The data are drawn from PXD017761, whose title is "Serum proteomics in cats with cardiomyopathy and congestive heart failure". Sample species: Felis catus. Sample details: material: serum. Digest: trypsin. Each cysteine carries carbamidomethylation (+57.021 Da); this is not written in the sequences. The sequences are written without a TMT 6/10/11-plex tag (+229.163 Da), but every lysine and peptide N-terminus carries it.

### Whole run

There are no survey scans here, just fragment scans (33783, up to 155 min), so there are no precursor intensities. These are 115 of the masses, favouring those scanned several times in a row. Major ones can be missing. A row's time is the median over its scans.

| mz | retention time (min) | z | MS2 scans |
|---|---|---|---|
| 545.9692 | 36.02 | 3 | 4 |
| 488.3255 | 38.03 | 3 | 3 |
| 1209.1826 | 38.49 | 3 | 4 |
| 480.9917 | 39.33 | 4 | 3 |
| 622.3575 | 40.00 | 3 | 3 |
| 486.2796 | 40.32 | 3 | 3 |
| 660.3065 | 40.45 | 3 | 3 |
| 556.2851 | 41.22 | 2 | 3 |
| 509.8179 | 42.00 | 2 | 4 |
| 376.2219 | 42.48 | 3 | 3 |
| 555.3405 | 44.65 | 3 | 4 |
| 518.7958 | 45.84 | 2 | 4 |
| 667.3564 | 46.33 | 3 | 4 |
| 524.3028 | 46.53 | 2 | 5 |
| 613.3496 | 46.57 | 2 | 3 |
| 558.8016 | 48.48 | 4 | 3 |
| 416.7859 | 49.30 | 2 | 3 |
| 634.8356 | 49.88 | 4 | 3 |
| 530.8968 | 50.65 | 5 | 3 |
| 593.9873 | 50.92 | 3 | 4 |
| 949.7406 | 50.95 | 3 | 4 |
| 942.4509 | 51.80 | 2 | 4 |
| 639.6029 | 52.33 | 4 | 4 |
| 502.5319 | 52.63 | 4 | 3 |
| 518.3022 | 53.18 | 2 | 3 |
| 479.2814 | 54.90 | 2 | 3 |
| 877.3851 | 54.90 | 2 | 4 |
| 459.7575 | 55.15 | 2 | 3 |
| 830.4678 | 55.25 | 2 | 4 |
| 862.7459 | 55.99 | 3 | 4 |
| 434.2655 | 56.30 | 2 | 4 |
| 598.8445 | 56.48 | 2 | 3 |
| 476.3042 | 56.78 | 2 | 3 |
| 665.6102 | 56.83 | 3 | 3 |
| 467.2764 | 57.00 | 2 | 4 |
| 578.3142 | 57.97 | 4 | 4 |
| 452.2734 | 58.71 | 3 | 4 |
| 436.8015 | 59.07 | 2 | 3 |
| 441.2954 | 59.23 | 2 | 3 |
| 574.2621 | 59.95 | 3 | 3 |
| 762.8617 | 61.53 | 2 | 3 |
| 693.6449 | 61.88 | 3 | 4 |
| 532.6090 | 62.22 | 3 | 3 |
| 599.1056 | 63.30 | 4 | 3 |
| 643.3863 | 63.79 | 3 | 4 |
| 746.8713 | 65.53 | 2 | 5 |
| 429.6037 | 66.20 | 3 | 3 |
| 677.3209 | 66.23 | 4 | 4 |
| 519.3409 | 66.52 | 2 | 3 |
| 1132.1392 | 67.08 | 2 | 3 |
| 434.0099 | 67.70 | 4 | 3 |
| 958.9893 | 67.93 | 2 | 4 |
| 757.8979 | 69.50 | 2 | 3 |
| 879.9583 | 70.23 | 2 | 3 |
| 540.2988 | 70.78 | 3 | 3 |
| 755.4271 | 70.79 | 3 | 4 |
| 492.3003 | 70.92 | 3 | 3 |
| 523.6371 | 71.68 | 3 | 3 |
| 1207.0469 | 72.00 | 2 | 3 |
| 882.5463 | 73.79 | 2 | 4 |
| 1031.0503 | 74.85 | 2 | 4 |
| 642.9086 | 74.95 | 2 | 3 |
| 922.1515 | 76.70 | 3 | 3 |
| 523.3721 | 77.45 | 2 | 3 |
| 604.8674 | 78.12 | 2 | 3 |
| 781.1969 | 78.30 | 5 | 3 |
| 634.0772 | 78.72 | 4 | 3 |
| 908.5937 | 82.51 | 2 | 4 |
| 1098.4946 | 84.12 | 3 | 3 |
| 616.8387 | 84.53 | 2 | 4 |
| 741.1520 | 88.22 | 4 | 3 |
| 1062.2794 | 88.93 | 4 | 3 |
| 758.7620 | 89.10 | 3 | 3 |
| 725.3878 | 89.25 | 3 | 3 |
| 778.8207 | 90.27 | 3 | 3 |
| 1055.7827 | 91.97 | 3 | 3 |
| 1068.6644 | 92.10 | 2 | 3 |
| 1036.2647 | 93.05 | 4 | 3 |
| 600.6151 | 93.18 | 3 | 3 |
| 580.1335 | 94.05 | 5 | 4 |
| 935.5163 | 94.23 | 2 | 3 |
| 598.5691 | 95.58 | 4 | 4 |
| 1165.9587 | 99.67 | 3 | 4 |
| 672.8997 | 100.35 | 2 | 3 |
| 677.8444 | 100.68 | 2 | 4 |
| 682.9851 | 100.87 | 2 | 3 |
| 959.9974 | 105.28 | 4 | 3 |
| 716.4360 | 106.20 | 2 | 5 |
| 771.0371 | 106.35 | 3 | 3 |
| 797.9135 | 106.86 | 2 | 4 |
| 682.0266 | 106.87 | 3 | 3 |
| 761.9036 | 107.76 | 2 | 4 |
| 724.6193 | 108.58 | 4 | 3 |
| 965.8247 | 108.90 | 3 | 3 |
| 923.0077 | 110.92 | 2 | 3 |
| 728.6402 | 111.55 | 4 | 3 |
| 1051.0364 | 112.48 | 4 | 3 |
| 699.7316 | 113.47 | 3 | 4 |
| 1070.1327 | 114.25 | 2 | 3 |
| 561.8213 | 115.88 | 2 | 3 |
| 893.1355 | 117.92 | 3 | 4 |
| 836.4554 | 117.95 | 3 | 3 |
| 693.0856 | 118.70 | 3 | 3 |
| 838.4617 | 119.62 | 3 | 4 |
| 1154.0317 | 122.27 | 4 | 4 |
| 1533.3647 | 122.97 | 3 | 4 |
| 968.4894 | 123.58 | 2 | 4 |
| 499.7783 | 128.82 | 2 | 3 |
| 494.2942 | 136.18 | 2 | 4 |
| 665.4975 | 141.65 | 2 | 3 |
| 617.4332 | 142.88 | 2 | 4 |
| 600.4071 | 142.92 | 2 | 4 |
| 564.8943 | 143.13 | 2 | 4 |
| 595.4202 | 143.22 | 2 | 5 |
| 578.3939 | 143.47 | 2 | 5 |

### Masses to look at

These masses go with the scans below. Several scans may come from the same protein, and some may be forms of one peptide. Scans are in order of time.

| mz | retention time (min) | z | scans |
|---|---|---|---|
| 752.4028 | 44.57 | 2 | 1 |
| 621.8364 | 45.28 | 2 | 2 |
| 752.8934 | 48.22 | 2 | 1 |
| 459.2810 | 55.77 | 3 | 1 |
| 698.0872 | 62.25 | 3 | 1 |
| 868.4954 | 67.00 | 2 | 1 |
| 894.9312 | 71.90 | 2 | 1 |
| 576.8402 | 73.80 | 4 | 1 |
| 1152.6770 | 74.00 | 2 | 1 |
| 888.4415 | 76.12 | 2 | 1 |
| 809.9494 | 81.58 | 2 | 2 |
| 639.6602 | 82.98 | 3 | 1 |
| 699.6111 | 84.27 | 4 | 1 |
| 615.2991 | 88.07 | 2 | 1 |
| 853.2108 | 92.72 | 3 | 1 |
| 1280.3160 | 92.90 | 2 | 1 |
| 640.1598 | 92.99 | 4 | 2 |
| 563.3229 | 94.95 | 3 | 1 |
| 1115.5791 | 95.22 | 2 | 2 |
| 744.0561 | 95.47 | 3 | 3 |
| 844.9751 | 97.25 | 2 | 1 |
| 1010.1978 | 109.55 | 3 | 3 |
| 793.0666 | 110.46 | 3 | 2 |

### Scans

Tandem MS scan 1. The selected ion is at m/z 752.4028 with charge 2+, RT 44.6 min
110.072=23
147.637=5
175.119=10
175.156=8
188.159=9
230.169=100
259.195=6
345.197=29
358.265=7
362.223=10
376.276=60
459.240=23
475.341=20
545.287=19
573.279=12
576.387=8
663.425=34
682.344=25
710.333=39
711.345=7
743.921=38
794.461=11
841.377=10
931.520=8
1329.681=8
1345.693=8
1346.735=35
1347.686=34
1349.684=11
Call: DNNHMSTVK (confidence 99%)
From: Complement C3 (C3, A0ABI8ASN1)
Peaks accounted for: 110.07 immonium H; 230.17 whole tag; 345.20 b1+; 358.27 y1-H2O+; 376.28 y1+; 459.24 b2+; 475.34 y2+; 545.29 a3+; 573.28 b3+; 576.39 y3+; 663.43 y4+; 682.34 a4+; 710.33 b4+; 794.46 y5+; 841.38 b5+; 931.52 y6+

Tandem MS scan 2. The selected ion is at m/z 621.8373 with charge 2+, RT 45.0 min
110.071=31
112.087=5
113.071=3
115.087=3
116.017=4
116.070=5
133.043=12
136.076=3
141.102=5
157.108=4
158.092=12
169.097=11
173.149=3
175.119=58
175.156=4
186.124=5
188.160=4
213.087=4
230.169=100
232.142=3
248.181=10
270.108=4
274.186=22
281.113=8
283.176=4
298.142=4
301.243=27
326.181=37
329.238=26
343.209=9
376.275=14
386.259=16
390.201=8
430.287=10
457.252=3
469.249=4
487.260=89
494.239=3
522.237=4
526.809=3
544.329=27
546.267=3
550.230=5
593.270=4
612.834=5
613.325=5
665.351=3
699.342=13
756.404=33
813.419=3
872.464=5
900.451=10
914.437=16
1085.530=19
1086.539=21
Call: VTNPDGSPAR (confidence 99%)
From: Complement C3 (C3, A0ABI8ASN1)
Peaks accounted for: 112.09 immonium R-NH3; 141.10 internal PA-CO; 157.11 y1-H2O+; 158.09 y1-NH3+; 169.10 internal PA; 175.12 y1+; 213.09 internal PD; 230.17 whole tag; 270.11 internal PDG; 301.24 a1+; 326.18 y3-NH3+; 329.24 b1+; 343.21 y3+; 430.29 b2+; 469.25 y5-H2O+; 487.26 y5+; 544.33 b3+; 612.83 precursor-H2O++; 613.33 precursor-NH3++; 699.34 y7+; 756.40 b5+; 813.42 b6+; 872.46 a7+; 900.45 b7+; 914.44 y9+

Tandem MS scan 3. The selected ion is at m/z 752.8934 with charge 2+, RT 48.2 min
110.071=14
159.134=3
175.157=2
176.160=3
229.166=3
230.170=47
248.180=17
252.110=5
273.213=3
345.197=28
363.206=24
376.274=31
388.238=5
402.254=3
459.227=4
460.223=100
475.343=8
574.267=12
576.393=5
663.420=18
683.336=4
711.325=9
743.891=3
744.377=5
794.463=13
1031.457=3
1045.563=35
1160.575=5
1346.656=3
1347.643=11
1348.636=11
Relative to scan 1, the neutral mass is about 0.98 Da heavier. Recurring here: scan 1's b1+, y1+, y2+, y3+, y4+ and y5+. Shifted by that mass: that scan's b2+ to 460.22, b3+ to 574.27, b4+ to 711.33.
Call: DN[Deamidated]NHMSTVK (confidence 99%)
From: Complement C3 (C3, A0ABI8ASN1)
Peaks accounted for: 110.07 immonium H; 230.17 whole tag; 252.11 internal NH; 345.20 b1+; 376.27 y1+; 460.22 b2+; 475.34 y2+; 574.27 b3+; 576.39 y3+; 663.42 y4+; 711.33 b4+; 743.89 precursor-H2O++; 744.38 precursor-NH3++; 794.46 y5+; 1045.56 y7+

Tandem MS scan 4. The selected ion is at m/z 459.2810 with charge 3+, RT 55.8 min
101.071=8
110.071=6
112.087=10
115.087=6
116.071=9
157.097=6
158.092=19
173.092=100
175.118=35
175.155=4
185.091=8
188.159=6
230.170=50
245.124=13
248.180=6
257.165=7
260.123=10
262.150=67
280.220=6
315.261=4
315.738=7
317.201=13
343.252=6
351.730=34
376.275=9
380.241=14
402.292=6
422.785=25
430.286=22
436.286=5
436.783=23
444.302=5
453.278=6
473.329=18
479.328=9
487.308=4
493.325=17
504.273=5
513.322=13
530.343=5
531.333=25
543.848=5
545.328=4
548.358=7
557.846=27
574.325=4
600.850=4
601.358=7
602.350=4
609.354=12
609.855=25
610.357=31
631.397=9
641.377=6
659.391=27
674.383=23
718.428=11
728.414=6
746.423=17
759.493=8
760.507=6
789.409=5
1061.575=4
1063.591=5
Call: KDGILESR (confidence 99%)
From: Complement C3 (C3, A0ABI8ASN1)
Peaks accounted for: 112.09 immonium R-NH3; 158.09 y1-NH3+; 175.12 y1+; 230.17 whole tag; 245.12 y2-NH3+; 262.15 y2+; 351.73 b2++; 380.24 b3++; 436.78 b4++; 453.28 precursor-H2O+++; 493.33 b5++; 504.27 y4+; 557.85 b6++; 601.36 b7++; 674.38 y6+; 789.41 y7+

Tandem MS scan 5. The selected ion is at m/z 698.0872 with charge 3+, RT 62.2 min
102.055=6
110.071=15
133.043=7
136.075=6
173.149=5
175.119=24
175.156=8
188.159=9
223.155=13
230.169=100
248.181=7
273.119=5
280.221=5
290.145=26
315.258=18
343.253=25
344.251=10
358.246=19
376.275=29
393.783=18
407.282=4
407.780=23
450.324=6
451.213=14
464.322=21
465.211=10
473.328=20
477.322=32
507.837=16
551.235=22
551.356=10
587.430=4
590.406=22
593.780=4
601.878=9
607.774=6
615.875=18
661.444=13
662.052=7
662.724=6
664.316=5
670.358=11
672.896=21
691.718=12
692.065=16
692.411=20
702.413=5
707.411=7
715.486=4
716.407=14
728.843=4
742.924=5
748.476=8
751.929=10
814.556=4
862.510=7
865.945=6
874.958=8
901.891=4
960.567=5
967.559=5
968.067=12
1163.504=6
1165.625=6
Call: KQVLSSENSALTK (confidence 99%)
From: Complement C3 (C3, A0ABI8ASN1)
Peaks accounted for: 102.06 immonium E; 230.17 whole tag; 273.12 internal NSA; 358.25 b2++; 376.28 y1+; 407.78 b3++; 464.32 b4++; 477.32 y2+; 507.84 b5++; 551.36 b6++; 587.43 b1+; 590.41 y3+; 615.88 b7++; 661.44 y4+; 672.90 b8++; 692.41 precursor-NH3+++; 707.41 b9-H2O++; 715.49 b2+; 716.41 b9++; 742.92 b10-H2O++; 748.48 y5+; 751.93 b10++; 814.56 b3+; 862.51 y6+; 1165.63 y9+

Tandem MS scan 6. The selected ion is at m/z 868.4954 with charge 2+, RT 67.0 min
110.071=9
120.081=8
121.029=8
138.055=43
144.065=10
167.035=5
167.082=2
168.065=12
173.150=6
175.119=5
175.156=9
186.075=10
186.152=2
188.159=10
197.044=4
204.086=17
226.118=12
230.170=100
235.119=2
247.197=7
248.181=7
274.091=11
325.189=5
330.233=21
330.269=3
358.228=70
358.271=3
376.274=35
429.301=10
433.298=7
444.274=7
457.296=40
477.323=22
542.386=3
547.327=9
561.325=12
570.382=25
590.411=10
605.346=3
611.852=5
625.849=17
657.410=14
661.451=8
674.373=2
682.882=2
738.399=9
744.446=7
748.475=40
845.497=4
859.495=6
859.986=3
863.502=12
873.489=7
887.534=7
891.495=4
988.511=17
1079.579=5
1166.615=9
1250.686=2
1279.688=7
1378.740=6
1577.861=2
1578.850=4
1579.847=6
Relative to scan 5, the neutral mass is about 356.26 Da lighter. Recurring here: scan 5's y1+, y2+, y3+, y4+ and y5+.
Call: QVLSSEN[Deamidated]SALTK (confidence 99%)
From: Complement C3 (C3, A0ABI8ASN1)
Peaks accounted for: 230.17 whole tag; 330.23 a1+; 358.23 b1+; 376.27 y1+; 429.30 a2+; 457.30 b2+; 477.32 y2+; 542.39 a3+; 570.38 b3+; 590.41 y3+; 657.41 b4+; 661.45 y4+; 744.45 b5+; 748.48 y5+; 845.50 y6-H2O+; 859.50 precursor-H2O++; 859.99 precursor-NH3++; 863.50 y6+; 873.49 b6+; 988.51 b7+; 1079.58 y8+; 1166.62 y9+; 1279.69 y10+; 1378.74 y11+

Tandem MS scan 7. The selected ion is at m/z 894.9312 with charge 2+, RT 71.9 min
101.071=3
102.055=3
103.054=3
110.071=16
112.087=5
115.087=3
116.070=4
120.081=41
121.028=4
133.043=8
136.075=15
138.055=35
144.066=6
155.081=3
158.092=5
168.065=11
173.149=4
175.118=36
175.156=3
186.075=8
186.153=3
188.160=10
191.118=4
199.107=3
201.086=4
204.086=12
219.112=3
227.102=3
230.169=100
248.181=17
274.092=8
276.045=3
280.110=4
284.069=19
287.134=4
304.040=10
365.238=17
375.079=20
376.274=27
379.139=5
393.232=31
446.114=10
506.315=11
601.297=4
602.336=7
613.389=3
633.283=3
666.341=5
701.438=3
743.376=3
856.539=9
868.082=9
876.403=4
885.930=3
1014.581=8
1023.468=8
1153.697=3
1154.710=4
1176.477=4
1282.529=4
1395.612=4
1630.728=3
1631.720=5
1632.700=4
Call: YICNDQFNSLER at M+1 (confidence 65%); or another sequence or form (confidence 35%)
From: a variant or close relative of Complement C3 (C3, A0ABI8ASN1), if the peptide is right
Peaks accounted for: 101.07 immonium Q; 102.06 immonium E; 112.09 immonium R-NH3; 120.08 immonium F; 133.04 immonium C(cam); 136.08 immonium Y; 158.09 y1-NH3+; 175.12 y1+; 230.17 whole tag; 287.13 y2-NH3+; 365.24 a1+; 393.23 b1+; 506.32 b2+; 601.30 y5-NH3+; 666.34 b3+; 876.40 y7-NH3+; 885.93 precursor-NH3++; 1023.47 b6+; 1282.53 y10+; 1395.61 y11+

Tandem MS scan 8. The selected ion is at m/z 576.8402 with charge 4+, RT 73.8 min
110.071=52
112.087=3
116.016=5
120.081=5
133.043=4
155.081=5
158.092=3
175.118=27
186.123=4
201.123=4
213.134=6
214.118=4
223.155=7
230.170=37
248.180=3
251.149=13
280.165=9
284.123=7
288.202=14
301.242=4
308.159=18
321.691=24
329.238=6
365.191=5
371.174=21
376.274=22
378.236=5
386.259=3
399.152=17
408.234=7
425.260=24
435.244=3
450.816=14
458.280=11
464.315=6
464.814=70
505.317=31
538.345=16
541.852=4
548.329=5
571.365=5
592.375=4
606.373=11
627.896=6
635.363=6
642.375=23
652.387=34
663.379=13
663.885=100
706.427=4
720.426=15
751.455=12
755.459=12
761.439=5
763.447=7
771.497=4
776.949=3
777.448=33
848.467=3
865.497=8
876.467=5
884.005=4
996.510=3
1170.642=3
Call: VELKPGEDLNVNIHLR (confidence 99%)
From: Complement C3 (C3, A0ABI8ASN1)
Peaks accounted for: 110.07 immonium H; 112.09 immonium R-NH3; 155.08 internal PG; 158.09 y1-NH3+; 175.12 y1+; 186.12 internal NV-CO; 213.13 y3++; 214.12 internal NV; 223.16 internal IH-CO; 230.17 whole tag; 251.15 internal IH; 284.12 internal PGE; 288.20 y2+; 301.24 a1+; 329.24 b1+; 365.19 internal NIH; 399.15 internal PGED; 408.23 y3-NH3+; 425.26 y3+; 458.28 b2+; 464.81 b4++; 538.35 y4+; 541.85 b6++; 571.37 b3+; 606.37 b7++; 635.36 y5-NH3+; 652.39 y5+; 663.89 b8++; 720.43 b9++; 751.46 y6+; 777.45 b10++; 848.47 y7-NH3+; 865.50 y7+; 884.01 b12++

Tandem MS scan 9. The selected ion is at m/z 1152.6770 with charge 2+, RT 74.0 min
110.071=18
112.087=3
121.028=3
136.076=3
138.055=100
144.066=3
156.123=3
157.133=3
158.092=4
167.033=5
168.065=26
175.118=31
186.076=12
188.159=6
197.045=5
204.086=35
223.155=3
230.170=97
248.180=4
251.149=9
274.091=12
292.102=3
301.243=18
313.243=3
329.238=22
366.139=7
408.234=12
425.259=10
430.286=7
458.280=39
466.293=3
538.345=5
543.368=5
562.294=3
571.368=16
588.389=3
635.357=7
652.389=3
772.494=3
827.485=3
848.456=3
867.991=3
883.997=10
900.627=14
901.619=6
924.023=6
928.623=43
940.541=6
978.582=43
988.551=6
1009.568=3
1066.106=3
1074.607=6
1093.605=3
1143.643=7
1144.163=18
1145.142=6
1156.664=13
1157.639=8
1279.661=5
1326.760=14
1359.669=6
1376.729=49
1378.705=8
The same neutral mass as scan 8, at another charge and at about the same time. Shared peaks include scan 8's b1+, b2+, b3+, b12++, y1+, y3+, y4+ and y5+.
Call: VELKPGEDLNVNIHLR (confidence 99%)
From: Complement C3 (C3, A0ABI8ASN1)
Peaks accounted for: 110.07 immonium H; 112.09 immonium R-NH3; 158.09 y1-NH3+; 175.12 y1+; 223.16 internal IH-CO; 230.17 whole tag; 251.15 internal IH; 301.24 a1+; 329.24 b1+; 408.23 y3-NH3+; 425.26 y3+; 430.29 a2+; 458.28 b2+; 538.35 y4+; 543.37 a3+; 571.37 b3+; 635.36 y5-NH3+; 652.39 y5+; 884.00 b12++; 900.63 a4+; 924.02 y14++; 928.62 b4+; 940.54 b13++; 978.58 y8+; 988.55 y15++; 1093.61 y9+; 1144.16 precursor-NH3++; 1279.66 y11+; 1326.76 b8+; 1376.73 y12+

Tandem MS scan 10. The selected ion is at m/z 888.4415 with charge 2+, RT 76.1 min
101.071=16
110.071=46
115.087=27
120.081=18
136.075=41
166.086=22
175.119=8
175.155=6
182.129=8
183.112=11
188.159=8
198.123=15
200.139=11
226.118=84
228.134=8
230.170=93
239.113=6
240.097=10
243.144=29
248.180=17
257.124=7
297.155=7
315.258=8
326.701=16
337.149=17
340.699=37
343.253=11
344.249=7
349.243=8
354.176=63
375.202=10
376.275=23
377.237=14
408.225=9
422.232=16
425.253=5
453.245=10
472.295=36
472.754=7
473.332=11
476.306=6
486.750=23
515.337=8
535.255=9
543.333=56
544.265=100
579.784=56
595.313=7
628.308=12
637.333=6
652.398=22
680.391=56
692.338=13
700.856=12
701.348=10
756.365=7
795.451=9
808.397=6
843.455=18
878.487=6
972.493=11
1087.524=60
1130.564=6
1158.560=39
Call: IEAHYEDAPQQVF (confidence 99%)
From: Complement C3 (C3, A0ABI8ASN1)
Peaks accounted for: 101.07 immonium Q; 110.07 immonium H; 120.08 immonium F; 136.08 immonium Y; 166.09 y1+; 198.12 internal PQ-CO; 200.14 internal QV-CO; 226.12 internal PQ; 228.13 internal QV; 230.17 whole tag; 257.12 internal QQ; 297.16 internal APQ; 315.26 a1+; 343.25 b1+; 354.18 internal PQQ; 375.20 y3-H2O+; 453.25 internal PQQV; 472.30 b2+; 486.75 b6++; 515.34 a3+; 535.26 b7-H2O++; 543.33 b3+; 544.27 b7++; 579.78 b8++; 628.31 b9++; 652.40 a4+; 680.39 b4+; 692.34 b10++; 756.37 b11++; 843.46 b5+; 972.49 b6+; 1087.52 b7+; 1130.56 a8+; 1158.56 b8+

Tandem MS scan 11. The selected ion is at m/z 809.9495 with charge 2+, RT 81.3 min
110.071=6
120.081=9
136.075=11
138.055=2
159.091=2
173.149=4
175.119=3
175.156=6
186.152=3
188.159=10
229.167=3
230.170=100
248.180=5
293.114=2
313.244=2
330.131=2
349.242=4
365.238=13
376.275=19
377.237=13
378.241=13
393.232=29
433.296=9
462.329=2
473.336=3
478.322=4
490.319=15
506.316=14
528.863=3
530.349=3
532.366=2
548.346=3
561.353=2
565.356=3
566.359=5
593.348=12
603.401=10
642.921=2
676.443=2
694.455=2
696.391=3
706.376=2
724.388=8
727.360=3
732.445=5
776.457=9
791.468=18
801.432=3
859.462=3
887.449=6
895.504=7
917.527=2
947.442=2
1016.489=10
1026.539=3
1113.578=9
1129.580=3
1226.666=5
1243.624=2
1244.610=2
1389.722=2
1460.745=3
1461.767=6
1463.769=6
Call: YISMYELNK (confidence 99%)
From: a variant or close relative of Complement C3 (C3, A0ABI8ASN1)
Peaks accounted for: 136.08 immonium Y; 230.17 whole tag; 293.11 internal YE; 365.24 a1+; 376.28 y1+; 393.23 b1+; 478.32 a2+; 490.32 y2+; 506.32 b2+; 565.36 a3+; 593.35 b3+; 603.40 y3+; 696.39 a4+; 706.38 b4-H2O+; 724.39 b4+; 732.45 y4+; 801.43 precursor-NH3++; 859.46 a5+; 887.45 b5+; 895.50 y5+; 1016.49 b6+; 1026.54 y6+; 1113.58 y7+; 1129.58 b7+; 1226.67 y8+; 1243.62 b8+

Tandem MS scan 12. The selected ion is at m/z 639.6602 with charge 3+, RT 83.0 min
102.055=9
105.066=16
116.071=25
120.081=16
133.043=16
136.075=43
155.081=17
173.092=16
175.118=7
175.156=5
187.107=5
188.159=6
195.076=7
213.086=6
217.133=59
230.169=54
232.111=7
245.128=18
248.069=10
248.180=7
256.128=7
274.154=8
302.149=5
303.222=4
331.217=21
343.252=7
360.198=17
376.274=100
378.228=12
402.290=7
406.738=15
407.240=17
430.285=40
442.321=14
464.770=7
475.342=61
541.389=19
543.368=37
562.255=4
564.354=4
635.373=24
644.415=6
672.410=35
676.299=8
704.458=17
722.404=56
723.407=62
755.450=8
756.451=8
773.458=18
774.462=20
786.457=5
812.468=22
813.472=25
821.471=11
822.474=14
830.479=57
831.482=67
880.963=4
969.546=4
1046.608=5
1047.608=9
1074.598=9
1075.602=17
Call: LVVYYTCLNSN[Deamidated]GQR (confidence 70%); or another sequence or form (confidence 30%)
From: Complement C3 (C3, A0ABI8ASN1), if the peptide is right
Peaks accounted for: 133.04 immonium C(cam); 136.08 immonium Y; 175.12 y1+; 230.17 whole tag; 343.25 b1+; 360.20 y3+; 442.32 b2+; 541.39 b3+; 562.26 y5+; 676.30 y6+; 704.46 b4+

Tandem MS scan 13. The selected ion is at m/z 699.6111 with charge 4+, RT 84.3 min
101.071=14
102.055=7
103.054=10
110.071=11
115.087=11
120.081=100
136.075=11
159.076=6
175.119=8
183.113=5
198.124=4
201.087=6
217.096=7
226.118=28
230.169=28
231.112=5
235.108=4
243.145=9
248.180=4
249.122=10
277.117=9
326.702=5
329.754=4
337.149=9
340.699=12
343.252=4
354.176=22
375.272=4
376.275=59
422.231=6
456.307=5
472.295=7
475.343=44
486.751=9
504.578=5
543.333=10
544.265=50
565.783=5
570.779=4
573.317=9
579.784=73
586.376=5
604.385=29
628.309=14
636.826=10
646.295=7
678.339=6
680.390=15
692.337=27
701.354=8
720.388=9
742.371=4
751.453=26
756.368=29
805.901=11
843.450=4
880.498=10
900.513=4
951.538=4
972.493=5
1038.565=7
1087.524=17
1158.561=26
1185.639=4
Compared with scan 10, the neutral mass is about 1019.55 Da heavier. The peaks in common include that scan's b6++, b7+, b7++, b8+, b8++, b9++, b10++ and b11++. Moved by the same mass: scan 10's y1+ to 1185.64 (y8+ here).
Call: IEAHYEDAPQQVFSAEFEVK (confidence 99%)
From: Complement C3 (C3, A0ABI8ASN1)
Peaks accounted for: 101.07 immonium Q; 102.06 immonium E; 110.07 immonium H; 120.08 immonium F; 136.08 immonium Y; 159.08 internal SA; 198.12 internal PQ-CO; 201.09 internal EA; 217.10 internal FS-H2O; 226.12 internal PQ; 230.17 whole tag; 235.11 internal FS; 249.12 internal EF-CO; 277.12 internal EF; 340.70 b4++; 343.25 b1+; 354.18 internal PQQ; 376.28 y1+; 422.23 b5++; 472.30 b2+; 475.34 y2+; 486.75 b6++; 543.33 b3+; 544.27 b7++; 570.78 b8-H2O++; 579.78 b8++; 586.38 y3-H2O+; 604.39 y3+; 628.31 b9++; 680.39 b4+; 692.34 b10++; 751.45 y4+; 756.37 b11++; 805.90 b12++; 843.45 b5+; 880.50 y5+; 951.54 y6+; 972.49 b6+; 1038.57 y7+; 1087.52 b7+; 1158.56 b8+; 1185.64 y8+

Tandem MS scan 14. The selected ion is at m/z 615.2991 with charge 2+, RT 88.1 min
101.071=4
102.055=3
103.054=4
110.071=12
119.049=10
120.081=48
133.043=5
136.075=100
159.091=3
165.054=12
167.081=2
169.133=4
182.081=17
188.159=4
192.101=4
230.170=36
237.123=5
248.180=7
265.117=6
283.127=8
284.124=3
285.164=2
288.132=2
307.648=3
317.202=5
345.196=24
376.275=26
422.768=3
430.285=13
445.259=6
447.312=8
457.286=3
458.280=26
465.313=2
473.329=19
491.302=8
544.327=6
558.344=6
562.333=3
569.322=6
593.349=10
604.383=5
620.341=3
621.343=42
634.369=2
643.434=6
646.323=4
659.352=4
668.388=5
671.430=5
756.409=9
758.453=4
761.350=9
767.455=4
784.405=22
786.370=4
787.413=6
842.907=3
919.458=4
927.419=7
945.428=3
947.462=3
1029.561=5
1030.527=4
Call: DIYYYTY (confidence 98%)
From: Complement C3 (C3, A0ABI8ASN1)
Peaks accounted for: 136.08 immonium Y; 182.08 y1+; 230.17 whole tag; 265.12 y2-H2O+; 283.13 y2+; 317.20 a1+; 345.20 b1+; 430.29 a2+; 458.28 b2+; 593.35 a3+; 621.34 b3+; 756.41 a4+; 784.41 b4+; 947.46 b5+

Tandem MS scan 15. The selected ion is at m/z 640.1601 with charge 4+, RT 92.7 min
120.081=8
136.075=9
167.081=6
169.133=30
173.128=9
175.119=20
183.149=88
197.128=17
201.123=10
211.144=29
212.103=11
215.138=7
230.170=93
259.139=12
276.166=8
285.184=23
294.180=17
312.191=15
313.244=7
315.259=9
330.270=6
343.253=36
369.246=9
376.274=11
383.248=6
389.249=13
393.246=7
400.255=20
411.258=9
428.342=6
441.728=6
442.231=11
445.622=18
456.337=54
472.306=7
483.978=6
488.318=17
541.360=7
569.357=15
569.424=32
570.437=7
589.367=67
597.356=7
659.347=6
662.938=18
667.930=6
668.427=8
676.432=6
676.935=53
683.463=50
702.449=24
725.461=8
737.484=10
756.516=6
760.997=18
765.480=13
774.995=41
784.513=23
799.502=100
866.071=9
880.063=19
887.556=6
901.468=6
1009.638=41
Call: LIINTPNKPVPLPITVITR (confidence 99%)
From: Complement C3 (C3, A0ABI8ASN1)
Peaks accounted for: 169.13 internal PV-CO; 173.13 internal TV-CO; 175.12 y1+; 183.15 internal PL-CO; 197.13 internal PV; 201.12 internal TV; 211.14 internal PL; 212.10 internal PN; 215.14 internal IT; 230.17 whole tag; 259.14 y2-NH3+; 276.17 y2+; 294.18 internal PVP; 312.19 internal PIT; 315.26 a1+; 343.25 b1+; 389.25 y3+; 400.26 y7++; 411.26 internal PITV; 428.34 a2+; 456.34 b2+; 472.31 internal NK; 488.32 y4+; 569.36 internal PNK; 569.42 b3+; 589.37 y5+; 667.93 b8-H2O++; 668.43 b8-NH3++; 676.94 b8++; 683.46 b4+; 702.45 y6+; 725.46 b9++; 756.52 a5+; 765.48 internal PNKPV; 775.00 b10++; 784.51 b5+; 799.50 y7+; 880.06 b12++; 887.56 y14++; 1009.64 y9+

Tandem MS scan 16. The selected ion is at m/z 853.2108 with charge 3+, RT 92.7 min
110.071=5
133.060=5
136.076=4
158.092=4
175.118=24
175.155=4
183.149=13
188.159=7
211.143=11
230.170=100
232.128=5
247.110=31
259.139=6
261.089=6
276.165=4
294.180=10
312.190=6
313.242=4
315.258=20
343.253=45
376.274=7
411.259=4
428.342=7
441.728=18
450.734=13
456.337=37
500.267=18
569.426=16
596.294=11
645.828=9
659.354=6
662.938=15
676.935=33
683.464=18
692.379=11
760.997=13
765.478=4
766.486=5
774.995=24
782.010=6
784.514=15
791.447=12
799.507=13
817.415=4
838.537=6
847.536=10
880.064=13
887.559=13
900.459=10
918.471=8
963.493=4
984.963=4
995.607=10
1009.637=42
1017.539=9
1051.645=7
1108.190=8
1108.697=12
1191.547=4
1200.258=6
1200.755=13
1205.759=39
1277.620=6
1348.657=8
Same neutral mass as scan 15, at another charge and at about the same time. Recurring here: that scan's b8++, b10++, b12++, y1+, y2+, y7+, y9+ and y14++.
Call: LIINTPNKPVPLPITVITR (confidence 99%)
From: Complement C3 (C3, A0ABI8ASN1)
Peaks accounted for: 158.09 y1-NH3+; 175.12 y1+; 183.15 internal PL-CO; 211.14 internal PL; 230.17 whole tag; 259.14 y2-NH3+; 276.17 y2+; 294.18 internal PVP; 312.19 internal PIT; 315.26 a1+; 343.25 b1+; 411.26 internal PITV; 428.34 a2+; 456.34 b2+; 569.43 b3+; 676.94 b8++; 683.46 b4+; 765.48 internal PNKPV; 766.49 b10-NH3++; 775.00 b10++; 782.01 y12++; 784.51 b5+; 799.51 y7+; 847.54 precursor-NH3+++; 880.06 b12++; 887.56 y14++; 995.61 b7+; 1009.64 y9+; 1051.65 y17++; 1108.19 y18++; 1108.70 y10+; 1205.76 y11+

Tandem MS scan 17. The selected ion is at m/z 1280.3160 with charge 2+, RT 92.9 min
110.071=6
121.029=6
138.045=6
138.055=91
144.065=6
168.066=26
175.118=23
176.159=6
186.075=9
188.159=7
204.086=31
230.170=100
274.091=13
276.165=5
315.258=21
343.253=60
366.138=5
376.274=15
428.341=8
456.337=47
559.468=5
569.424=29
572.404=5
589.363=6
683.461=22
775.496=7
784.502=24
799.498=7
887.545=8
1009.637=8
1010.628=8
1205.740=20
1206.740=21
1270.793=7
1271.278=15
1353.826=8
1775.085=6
Call: LIINTPNKPVPLPITVITR at M+2 (confidence 95%); or LIINTPN[Deamidated]KPVPLPITVITR at M+1 (confidence 5%)
The 1 Da shift has two readings: isotope or deamidation.
From: Complement C3 (C3, A0ABI8ASN1)
Peaks accounted for under the best match: 175.12 y1+; 230.17 whole tag; 276.17 y2+; 315.26 a1+; 343.25 b1+; 428.34 a2+; 456.34 b2+; 569.42 b3+; 589.36 y5+; 683.46 b4+; 784.50 b5+; 799.50 y7+; 887.55 y14++; 1009.64 y9+; 1205.74 y11+; 1206.74 y11+ 13C; 1270.79 precursor-NH3++

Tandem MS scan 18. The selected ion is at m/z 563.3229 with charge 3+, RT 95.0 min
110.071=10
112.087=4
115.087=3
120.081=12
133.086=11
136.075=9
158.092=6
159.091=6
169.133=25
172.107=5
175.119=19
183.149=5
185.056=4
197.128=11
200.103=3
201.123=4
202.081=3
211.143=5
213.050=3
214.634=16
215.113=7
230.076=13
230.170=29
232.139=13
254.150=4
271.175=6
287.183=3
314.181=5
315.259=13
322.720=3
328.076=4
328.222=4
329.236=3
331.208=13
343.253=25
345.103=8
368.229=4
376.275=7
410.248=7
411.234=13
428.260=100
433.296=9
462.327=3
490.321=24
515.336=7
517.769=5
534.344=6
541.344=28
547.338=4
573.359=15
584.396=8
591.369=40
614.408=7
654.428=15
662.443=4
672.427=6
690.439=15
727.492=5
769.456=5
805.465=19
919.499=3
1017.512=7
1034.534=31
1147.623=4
Call: IFTVDNDLLPVGR (confidence 99%)
From: Complement C3 (C3, A0ABI8ASN1)
Peaks accounted for: 112.09 immonium R-NH3; 120.08 immonium F; 158.09 y1-NH3+; 169.13 internal PV-CO; 175.12 y1+; 183.15 internal LP-CO; 197.13 internal PV; 201.12 internal TV; 202.08 internal DN-CO; 211.14 internal LP; 214.63 y4++; 215.11 y2-NH3+; 230.08 internal DN; 230.17 whole tag; 232.14 y2+; 254.15 internal PVG; 271.18 y5++; 314.18 y3-NH3+; 315.26 a1+; 331.21 y3+; 343.25 b1+; 345.10 internal DND; 410.25 y4-H2O+; 411.23 y4-NH3+; 428.26 y4+; 462.33 a2+; 490.32 b2+; 541.34 y5+; 573.36 b3-H2O+; 591.37 b3+; 654.43 y6+; 662.44 a4+; 672.43 b4-H2O+; 690.44 b4+; 769.46 y7+; 805.47 b5+; 919.50 b6+; 1017.51 b7-NH3+; 1034.53 b7+; 1147.62 b8+

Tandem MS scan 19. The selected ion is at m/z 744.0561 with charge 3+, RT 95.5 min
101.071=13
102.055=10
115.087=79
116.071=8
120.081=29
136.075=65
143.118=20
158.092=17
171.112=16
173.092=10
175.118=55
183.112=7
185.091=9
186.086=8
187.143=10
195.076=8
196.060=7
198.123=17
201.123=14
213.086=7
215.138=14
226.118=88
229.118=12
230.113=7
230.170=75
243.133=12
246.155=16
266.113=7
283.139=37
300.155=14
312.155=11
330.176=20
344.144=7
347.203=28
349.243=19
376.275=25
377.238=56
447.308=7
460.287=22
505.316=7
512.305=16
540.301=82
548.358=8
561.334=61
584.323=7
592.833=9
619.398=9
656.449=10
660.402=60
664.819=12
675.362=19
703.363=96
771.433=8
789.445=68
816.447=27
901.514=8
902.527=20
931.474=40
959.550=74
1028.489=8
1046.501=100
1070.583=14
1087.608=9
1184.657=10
Call: FYYIDDPQGLEVTITAR (confidence 99%)
From: Complement C3 (C3, A0ABI8ASN1)
Peaks accounted for: 101.07 immonium Q; 102.06 immonium E; 120.08 immonium F; 136.08 immonium Y; 143.12 internal GL-CO; 158.09 y1-NH3+; 171.11 internal GL; 173.09 internal TA; 175.12 y1+; 183.11 internal VT-H2O; 185.09 internal DP-CO; 186.09 internal QG; 187.14 internal TI-CO; 198.12 internal PQ-CO; 201.12 internal VT; 213.09 internal DP; 215.14 internal TI; 226.12 internal PQ; 229.12 internal ID; 230.17 whole tag; 243.13 internal LE; 246.16 y2+; 283.14 internal PQG; 300.16 internal GLE; 330.18 y3-NH3+; 344.14 internal IDD; 347.20 y3+; 349.24 a1+; 377.24 b1+; 460.29 y4+; 512.31 a2+; 540.30 b2+; 561.33 y5+; 584.32 y11-NH3++; 592.83 y11++; 660.40 y6+; 675.36 a3+; 703.36 b3+; 771.43 y7-H2O+; 789.45 y7+; 816.45 b4+; 902.53 y8+; 931.47 b5+; 959.55 y9+; 1028.49 b6-H2O+; 1046.50 b6+; 1070.58 y10-NH3+; 1087.61 y10+; 1184.66 y11+

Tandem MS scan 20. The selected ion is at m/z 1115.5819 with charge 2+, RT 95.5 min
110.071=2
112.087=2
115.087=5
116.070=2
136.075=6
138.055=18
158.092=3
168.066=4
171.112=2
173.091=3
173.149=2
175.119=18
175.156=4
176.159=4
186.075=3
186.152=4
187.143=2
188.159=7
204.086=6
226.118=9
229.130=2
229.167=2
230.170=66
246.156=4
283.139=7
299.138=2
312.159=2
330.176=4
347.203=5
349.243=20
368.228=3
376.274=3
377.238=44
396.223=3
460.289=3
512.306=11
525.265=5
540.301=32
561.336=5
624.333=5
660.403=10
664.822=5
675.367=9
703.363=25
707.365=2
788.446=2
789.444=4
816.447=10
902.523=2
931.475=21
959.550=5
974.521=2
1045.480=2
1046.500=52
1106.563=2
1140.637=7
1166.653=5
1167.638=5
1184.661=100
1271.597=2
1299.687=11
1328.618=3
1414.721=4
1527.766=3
Same neutral mass as scan 19, at another charge and at about the same time. Shared peaks include that scan's y3+, y4+, y5+, y6+, y7+, y8+, y9+ and y11+.
Call: FYYIDDPQGLEVTITAR (confidence 99%)
From: Complement C3 (C3, A0ABI8ASN1)
Peaks accounted for: 112.09 immonium R-NH3; 136.08 immonium Y; 158.09 y1-NH3+; 171.11 internal GL; 173.09 internal TA; 175.12 y1+; 226.12 internal PQ; 229.13 y2-NH3+; 230.17 whole tag; 246.16 y2+; 283.14 internal PQG; 330.18 y3-NH3+; 347.20 y3+; 349.24 a1+; 377.24 b1+; 396.22 internal PQGL; 460.29 y4+; 512.31 a2+; 525.27 internal PQGLE; 540.30 b2+; 561.34 y5+; 624.33 internal PQGLEV; 660.40 y6+; 675.37 a3+; 703.36 b3+; 789.44 y7+; 816.45 b4+; 902.52 y8+; 931.48 b5+; 959.55 y9+; 1046.50 b6+; 1166.65 y11-H2O+; 1167.64 y11-NH3+; 1184.66 y11+; 1299.69 y12+; 1414.72 y13+

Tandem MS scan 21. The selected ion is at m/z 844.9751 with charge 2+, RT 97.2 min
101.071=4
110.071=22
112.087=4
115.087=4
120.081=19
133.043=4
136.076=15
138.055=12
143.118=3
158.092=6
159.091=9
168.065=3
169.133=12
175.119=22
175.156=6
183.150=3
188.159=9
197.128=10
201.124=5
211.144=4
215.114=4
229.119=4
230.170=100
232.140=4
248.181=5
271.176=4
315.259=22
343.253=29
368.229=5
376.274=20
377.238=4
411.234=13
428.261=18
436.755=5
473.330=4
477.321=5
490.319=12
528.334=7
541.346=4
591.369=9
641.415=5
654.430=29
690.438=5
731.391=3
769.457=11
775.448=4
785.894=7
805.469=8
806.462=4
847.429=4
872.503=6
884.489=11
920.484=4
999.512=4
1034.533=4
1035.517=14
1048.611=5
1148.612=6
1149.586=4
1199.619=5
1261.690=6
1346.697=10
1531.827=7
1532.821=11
Against scan 18, the neutral mass is about 0.99 Da heavier. Recurring here: scan 18's b4+, b5+, y1+, y2+, y4+, y5+, y6+ and y7+. Moved by the same mass: that scan's b6+ to 920.48, b7+ to 1035.52, b8+ to 1148.61.
Call: IFTVDN[Deamidated]DLLPVGR (confidence 99%)
From: Complement C3 (C3, A0ABI8ASN1)
Peaks accounted for: 112.09 immonium R-NH3; 120.08 immonium F; 158.09 y1-NH3+; 169.13 internal PV-CO; 175.12 y1+; 183.15 internal LP-CO; 197.13 internal PV; 201.12 internal TV; 211.14 internal LP; 215.11 y2-NH3+; 229.12 internal DL; 230.17 whole tag; 232.14 y2+; 315.26 a1+; 343.25 b1+; 411.23 y4-NH3+; 428.26 y4+; 490.32 b2+; 541.35 y5+; 591.37 b3+; 654.43 y6+; 690.44 b4+; 769.46 y7+; 805.47 b5+; 884.49 y8+; 920.48 b6+; 999.51 y9+; 1035.52 b7+; 1148.61 b8+; 1199.62 y11+; 1261.69 b9+; 1346.70 y12+

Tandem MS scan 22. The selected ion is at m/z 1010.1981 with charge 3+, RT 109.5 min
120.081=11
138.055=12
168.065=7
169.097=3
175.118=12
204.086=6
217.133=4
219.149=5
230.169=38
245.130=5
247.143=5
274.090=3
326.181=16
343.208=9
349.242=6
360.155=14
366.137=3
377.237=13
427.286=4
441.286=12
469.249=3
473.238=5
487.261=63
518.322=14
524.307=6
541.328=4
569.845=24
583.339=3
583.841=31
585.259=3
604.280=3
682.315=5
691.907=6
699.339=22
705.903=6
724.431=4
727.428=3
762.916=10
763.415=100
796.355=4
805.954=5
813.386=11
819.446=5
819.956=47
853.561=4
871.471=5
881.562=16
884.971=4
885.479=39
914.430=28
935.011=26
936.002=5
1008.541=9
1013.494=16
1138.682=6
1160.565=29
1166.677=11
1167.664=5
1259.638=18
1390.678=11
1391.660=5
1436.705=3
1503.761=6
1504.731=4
Against scan 2, this peptide measures about 1785.91 Da heavier. Shared peaks include that scan's y1+, y3+, y5+, y7+ and y9+.
Call: FFKPGMPFDLMVFVTNPDGSPAR (confidence 99%)
From: Complement C3 (C3, A0ABI8ASN1)
Peaks accounted for: 120.08 immonium F; 169.10 internal PA; 175.12 y1+; 217.13 internal PF-CO; 219.15 internal VF-CO; 230.17 whole tag; 245.13 internal PF; 247.14 internal VF; 326.18 y3-NH3+; 343.21 y3+; 349.24 a1+; 360.16 internal PFD; 377.24 b1+; 441.29 b3++; 469.25 y5-H2O+; 473.24 internal PFDL; 487.26 y5+; 518.32 b5++; 524.31 b2+; 583.84 b6++; 585.26 y6-NH3+; 604.28 internal PFDLM; 682.32 y7-NH3+; 699.34 y7+; 705.90 b8++; 763.42 b9++; 796.36 y8-NH3+; 813.39 y8+; 819.96 b10++; 853.56 a3+; 881.56 b3+; 885.48 b11++; 914.43 y9+; 935.01 b12++; 1008.54 b13++; 1013.49 y10+; 1138.68 a6+; 1160.57 y11+; 1166.68 b6+; 1259.64 y12+; 1390.68 y13+; 1503.76 y14+

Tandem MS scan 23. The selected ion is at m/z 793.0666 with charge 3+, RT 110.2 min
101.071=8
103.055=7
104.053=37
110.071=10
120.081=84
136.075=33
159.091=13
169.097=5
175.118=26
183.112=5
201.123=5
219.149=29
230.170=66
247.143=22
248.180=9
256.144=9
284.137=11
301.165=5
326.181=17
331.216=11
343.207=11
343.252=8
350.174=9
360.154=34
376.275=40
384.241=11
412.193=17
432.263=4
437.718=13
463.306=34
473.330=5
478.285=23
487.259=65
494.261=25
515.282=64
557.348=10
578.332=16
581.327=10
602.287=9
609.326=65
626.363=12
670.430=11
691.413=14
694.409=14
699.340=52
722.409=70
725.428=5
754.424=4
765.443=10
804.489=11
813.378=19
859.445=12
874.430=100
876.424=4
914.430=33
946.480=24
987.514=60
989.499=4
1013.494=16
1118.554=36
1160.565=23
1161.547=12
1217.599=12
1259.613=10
Relative to scan 22, this peptide measures about 651.39 Da lighter. Shared peaks include that scan's y1+, y3+, y5+, y7+, y8+, y9+, y10+ and y11+. Shifted by that mass: that scan's b6+ to 515.28 (b3+ here).
Call: PGMPFDLMVFVTNPDGSPAR (confidence 99%)
From: Complement C3 (C3, A0ABI8ASN1)
Peaks accounted for: 104.05 immonium M; 120.08 immonium F; 169.10 internal PA; 175.12 y1+; 183.11 internal VT-H2O; 201.12 internal VT; 219.15 internal VF-CO; 230.17 whole tag; 247.14 internal VF; 326.18 y3-NH3+; 343.21 y3+; 350.17 y7++; 360.15 internal PFD; 384.24 b2+; 487.26 y5+; 515.28 b3+; 602.29 y6+; 699.34 y7+; 813.38 y8+; 874.43 b6+; 914.43 y9+; 987.51 b7+; 1013.49 y10+; 1118.55 b8+; 1160.57 y11+

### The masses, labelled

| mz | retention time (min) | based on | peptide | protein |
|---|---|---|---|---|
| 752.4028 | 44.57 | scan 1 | DNNHMSTVK | Complement C3 (A0ABI8ASN1) |
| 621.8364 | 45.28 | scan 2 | VTNPDGSPAR | Complement C3 (A0ABI8ASN1) |
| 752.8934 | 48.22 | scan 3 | DN[Deamidated]NHMSTVK | Complement C3 (A0ABI8ASN1) |
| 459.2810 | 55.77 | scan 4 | KDGILESR | Complement C3 (A0ABI8ASN1) |
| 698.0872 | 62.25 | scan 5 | KQVLSSENSALTK | Complement C3 (A0ABI8ASN1) |
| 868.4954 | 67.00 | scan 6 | QVLSSEN[Deamidated]SALTK | Complement C3 (A0ABI8ASN1) |
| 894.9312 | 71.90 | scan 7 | YICNDQFNSLER at M+1 (uncertain) | a variant or close relative of Complement C3 (A0ABI8ASN1), if the peptide is right |
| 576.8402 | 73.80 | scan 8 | VELKPGEDLNVNIHLR | Complement C3 (A0ABI8ASN1) |
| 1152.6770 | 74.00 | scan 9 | VELKPGEDLNVNIHLR | Complement C3 (A0ABI8ASN1) |
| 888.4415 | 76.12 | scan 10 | IEAHYEDAPQQVF | Complement C3 (A0ABI8ASN1) |
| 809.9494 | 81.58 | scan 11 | YISMYELNK | a variant or close relative of Complement C3 (A0ABI8ASN1) |
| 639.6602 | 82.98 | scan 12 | LVVYYTCLNSN[Deamidated]GQR (uncertain) | Complement C3 (A0ABI8ASN1), if the peptide is right |
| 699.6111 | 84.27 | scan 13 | IEAHYEDAPQQVFSAEFEVK | Complement C3 (A0ABI8ASN1) |
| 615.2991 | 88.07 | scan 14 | DIYYYTY | Complement C3 (A0ABI8ASN1) |
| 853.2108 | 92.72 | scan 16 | LIINTPNKPVPLPITVITR | Complement C3 (A0ABI8ASN1) |
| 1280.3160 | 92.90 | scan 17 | LIINTPNKPVPLPITVITR at M+2 | Complement C3 (A0ABI8ASN1) |
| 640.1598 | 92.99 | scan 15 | LIINTPNKPVPLPITVITR | Complement C3 (A0ABI8ASN1) |
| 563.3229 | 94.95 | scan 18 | IFTVDNDLLPVGR | Complement C3 (A0ABI8ASN1) |
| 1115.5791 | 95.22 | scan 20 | FYYIDDPQGLEVTITAR | Complement C3 (A0ABI8ASN1) |
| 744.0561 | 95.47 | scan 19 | FYYIDDPQGLEVTITAR | Complement C3 (A0ABI8ASN1) |
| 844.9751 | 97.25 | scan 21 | IFTVDN[Deamidated]DLLPVGR | Complement C3 (A0ABI8ASN1) |
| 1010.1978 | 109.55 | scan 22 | FFKPGMPFDLMVFVTNPDGSPAR | Complement C3 (A0ABI8ASN1) |
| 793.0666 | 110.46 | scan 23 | PGMPFDLMVFVTNPDGSPAR | Complement C3 (A0ABI8ASN1) |

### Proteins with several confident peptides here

- Scans 1, 2, 3, 4, 5, 6, 8, 9, 10, 11, 13, 14, 15, 16, 17, 18, 19, 20, 21, 22 and 23: 15 peptides of Complement C3 (C3, A0ABI8ASN1) or of its close relatives. Scans 7 and 12 may belong here too.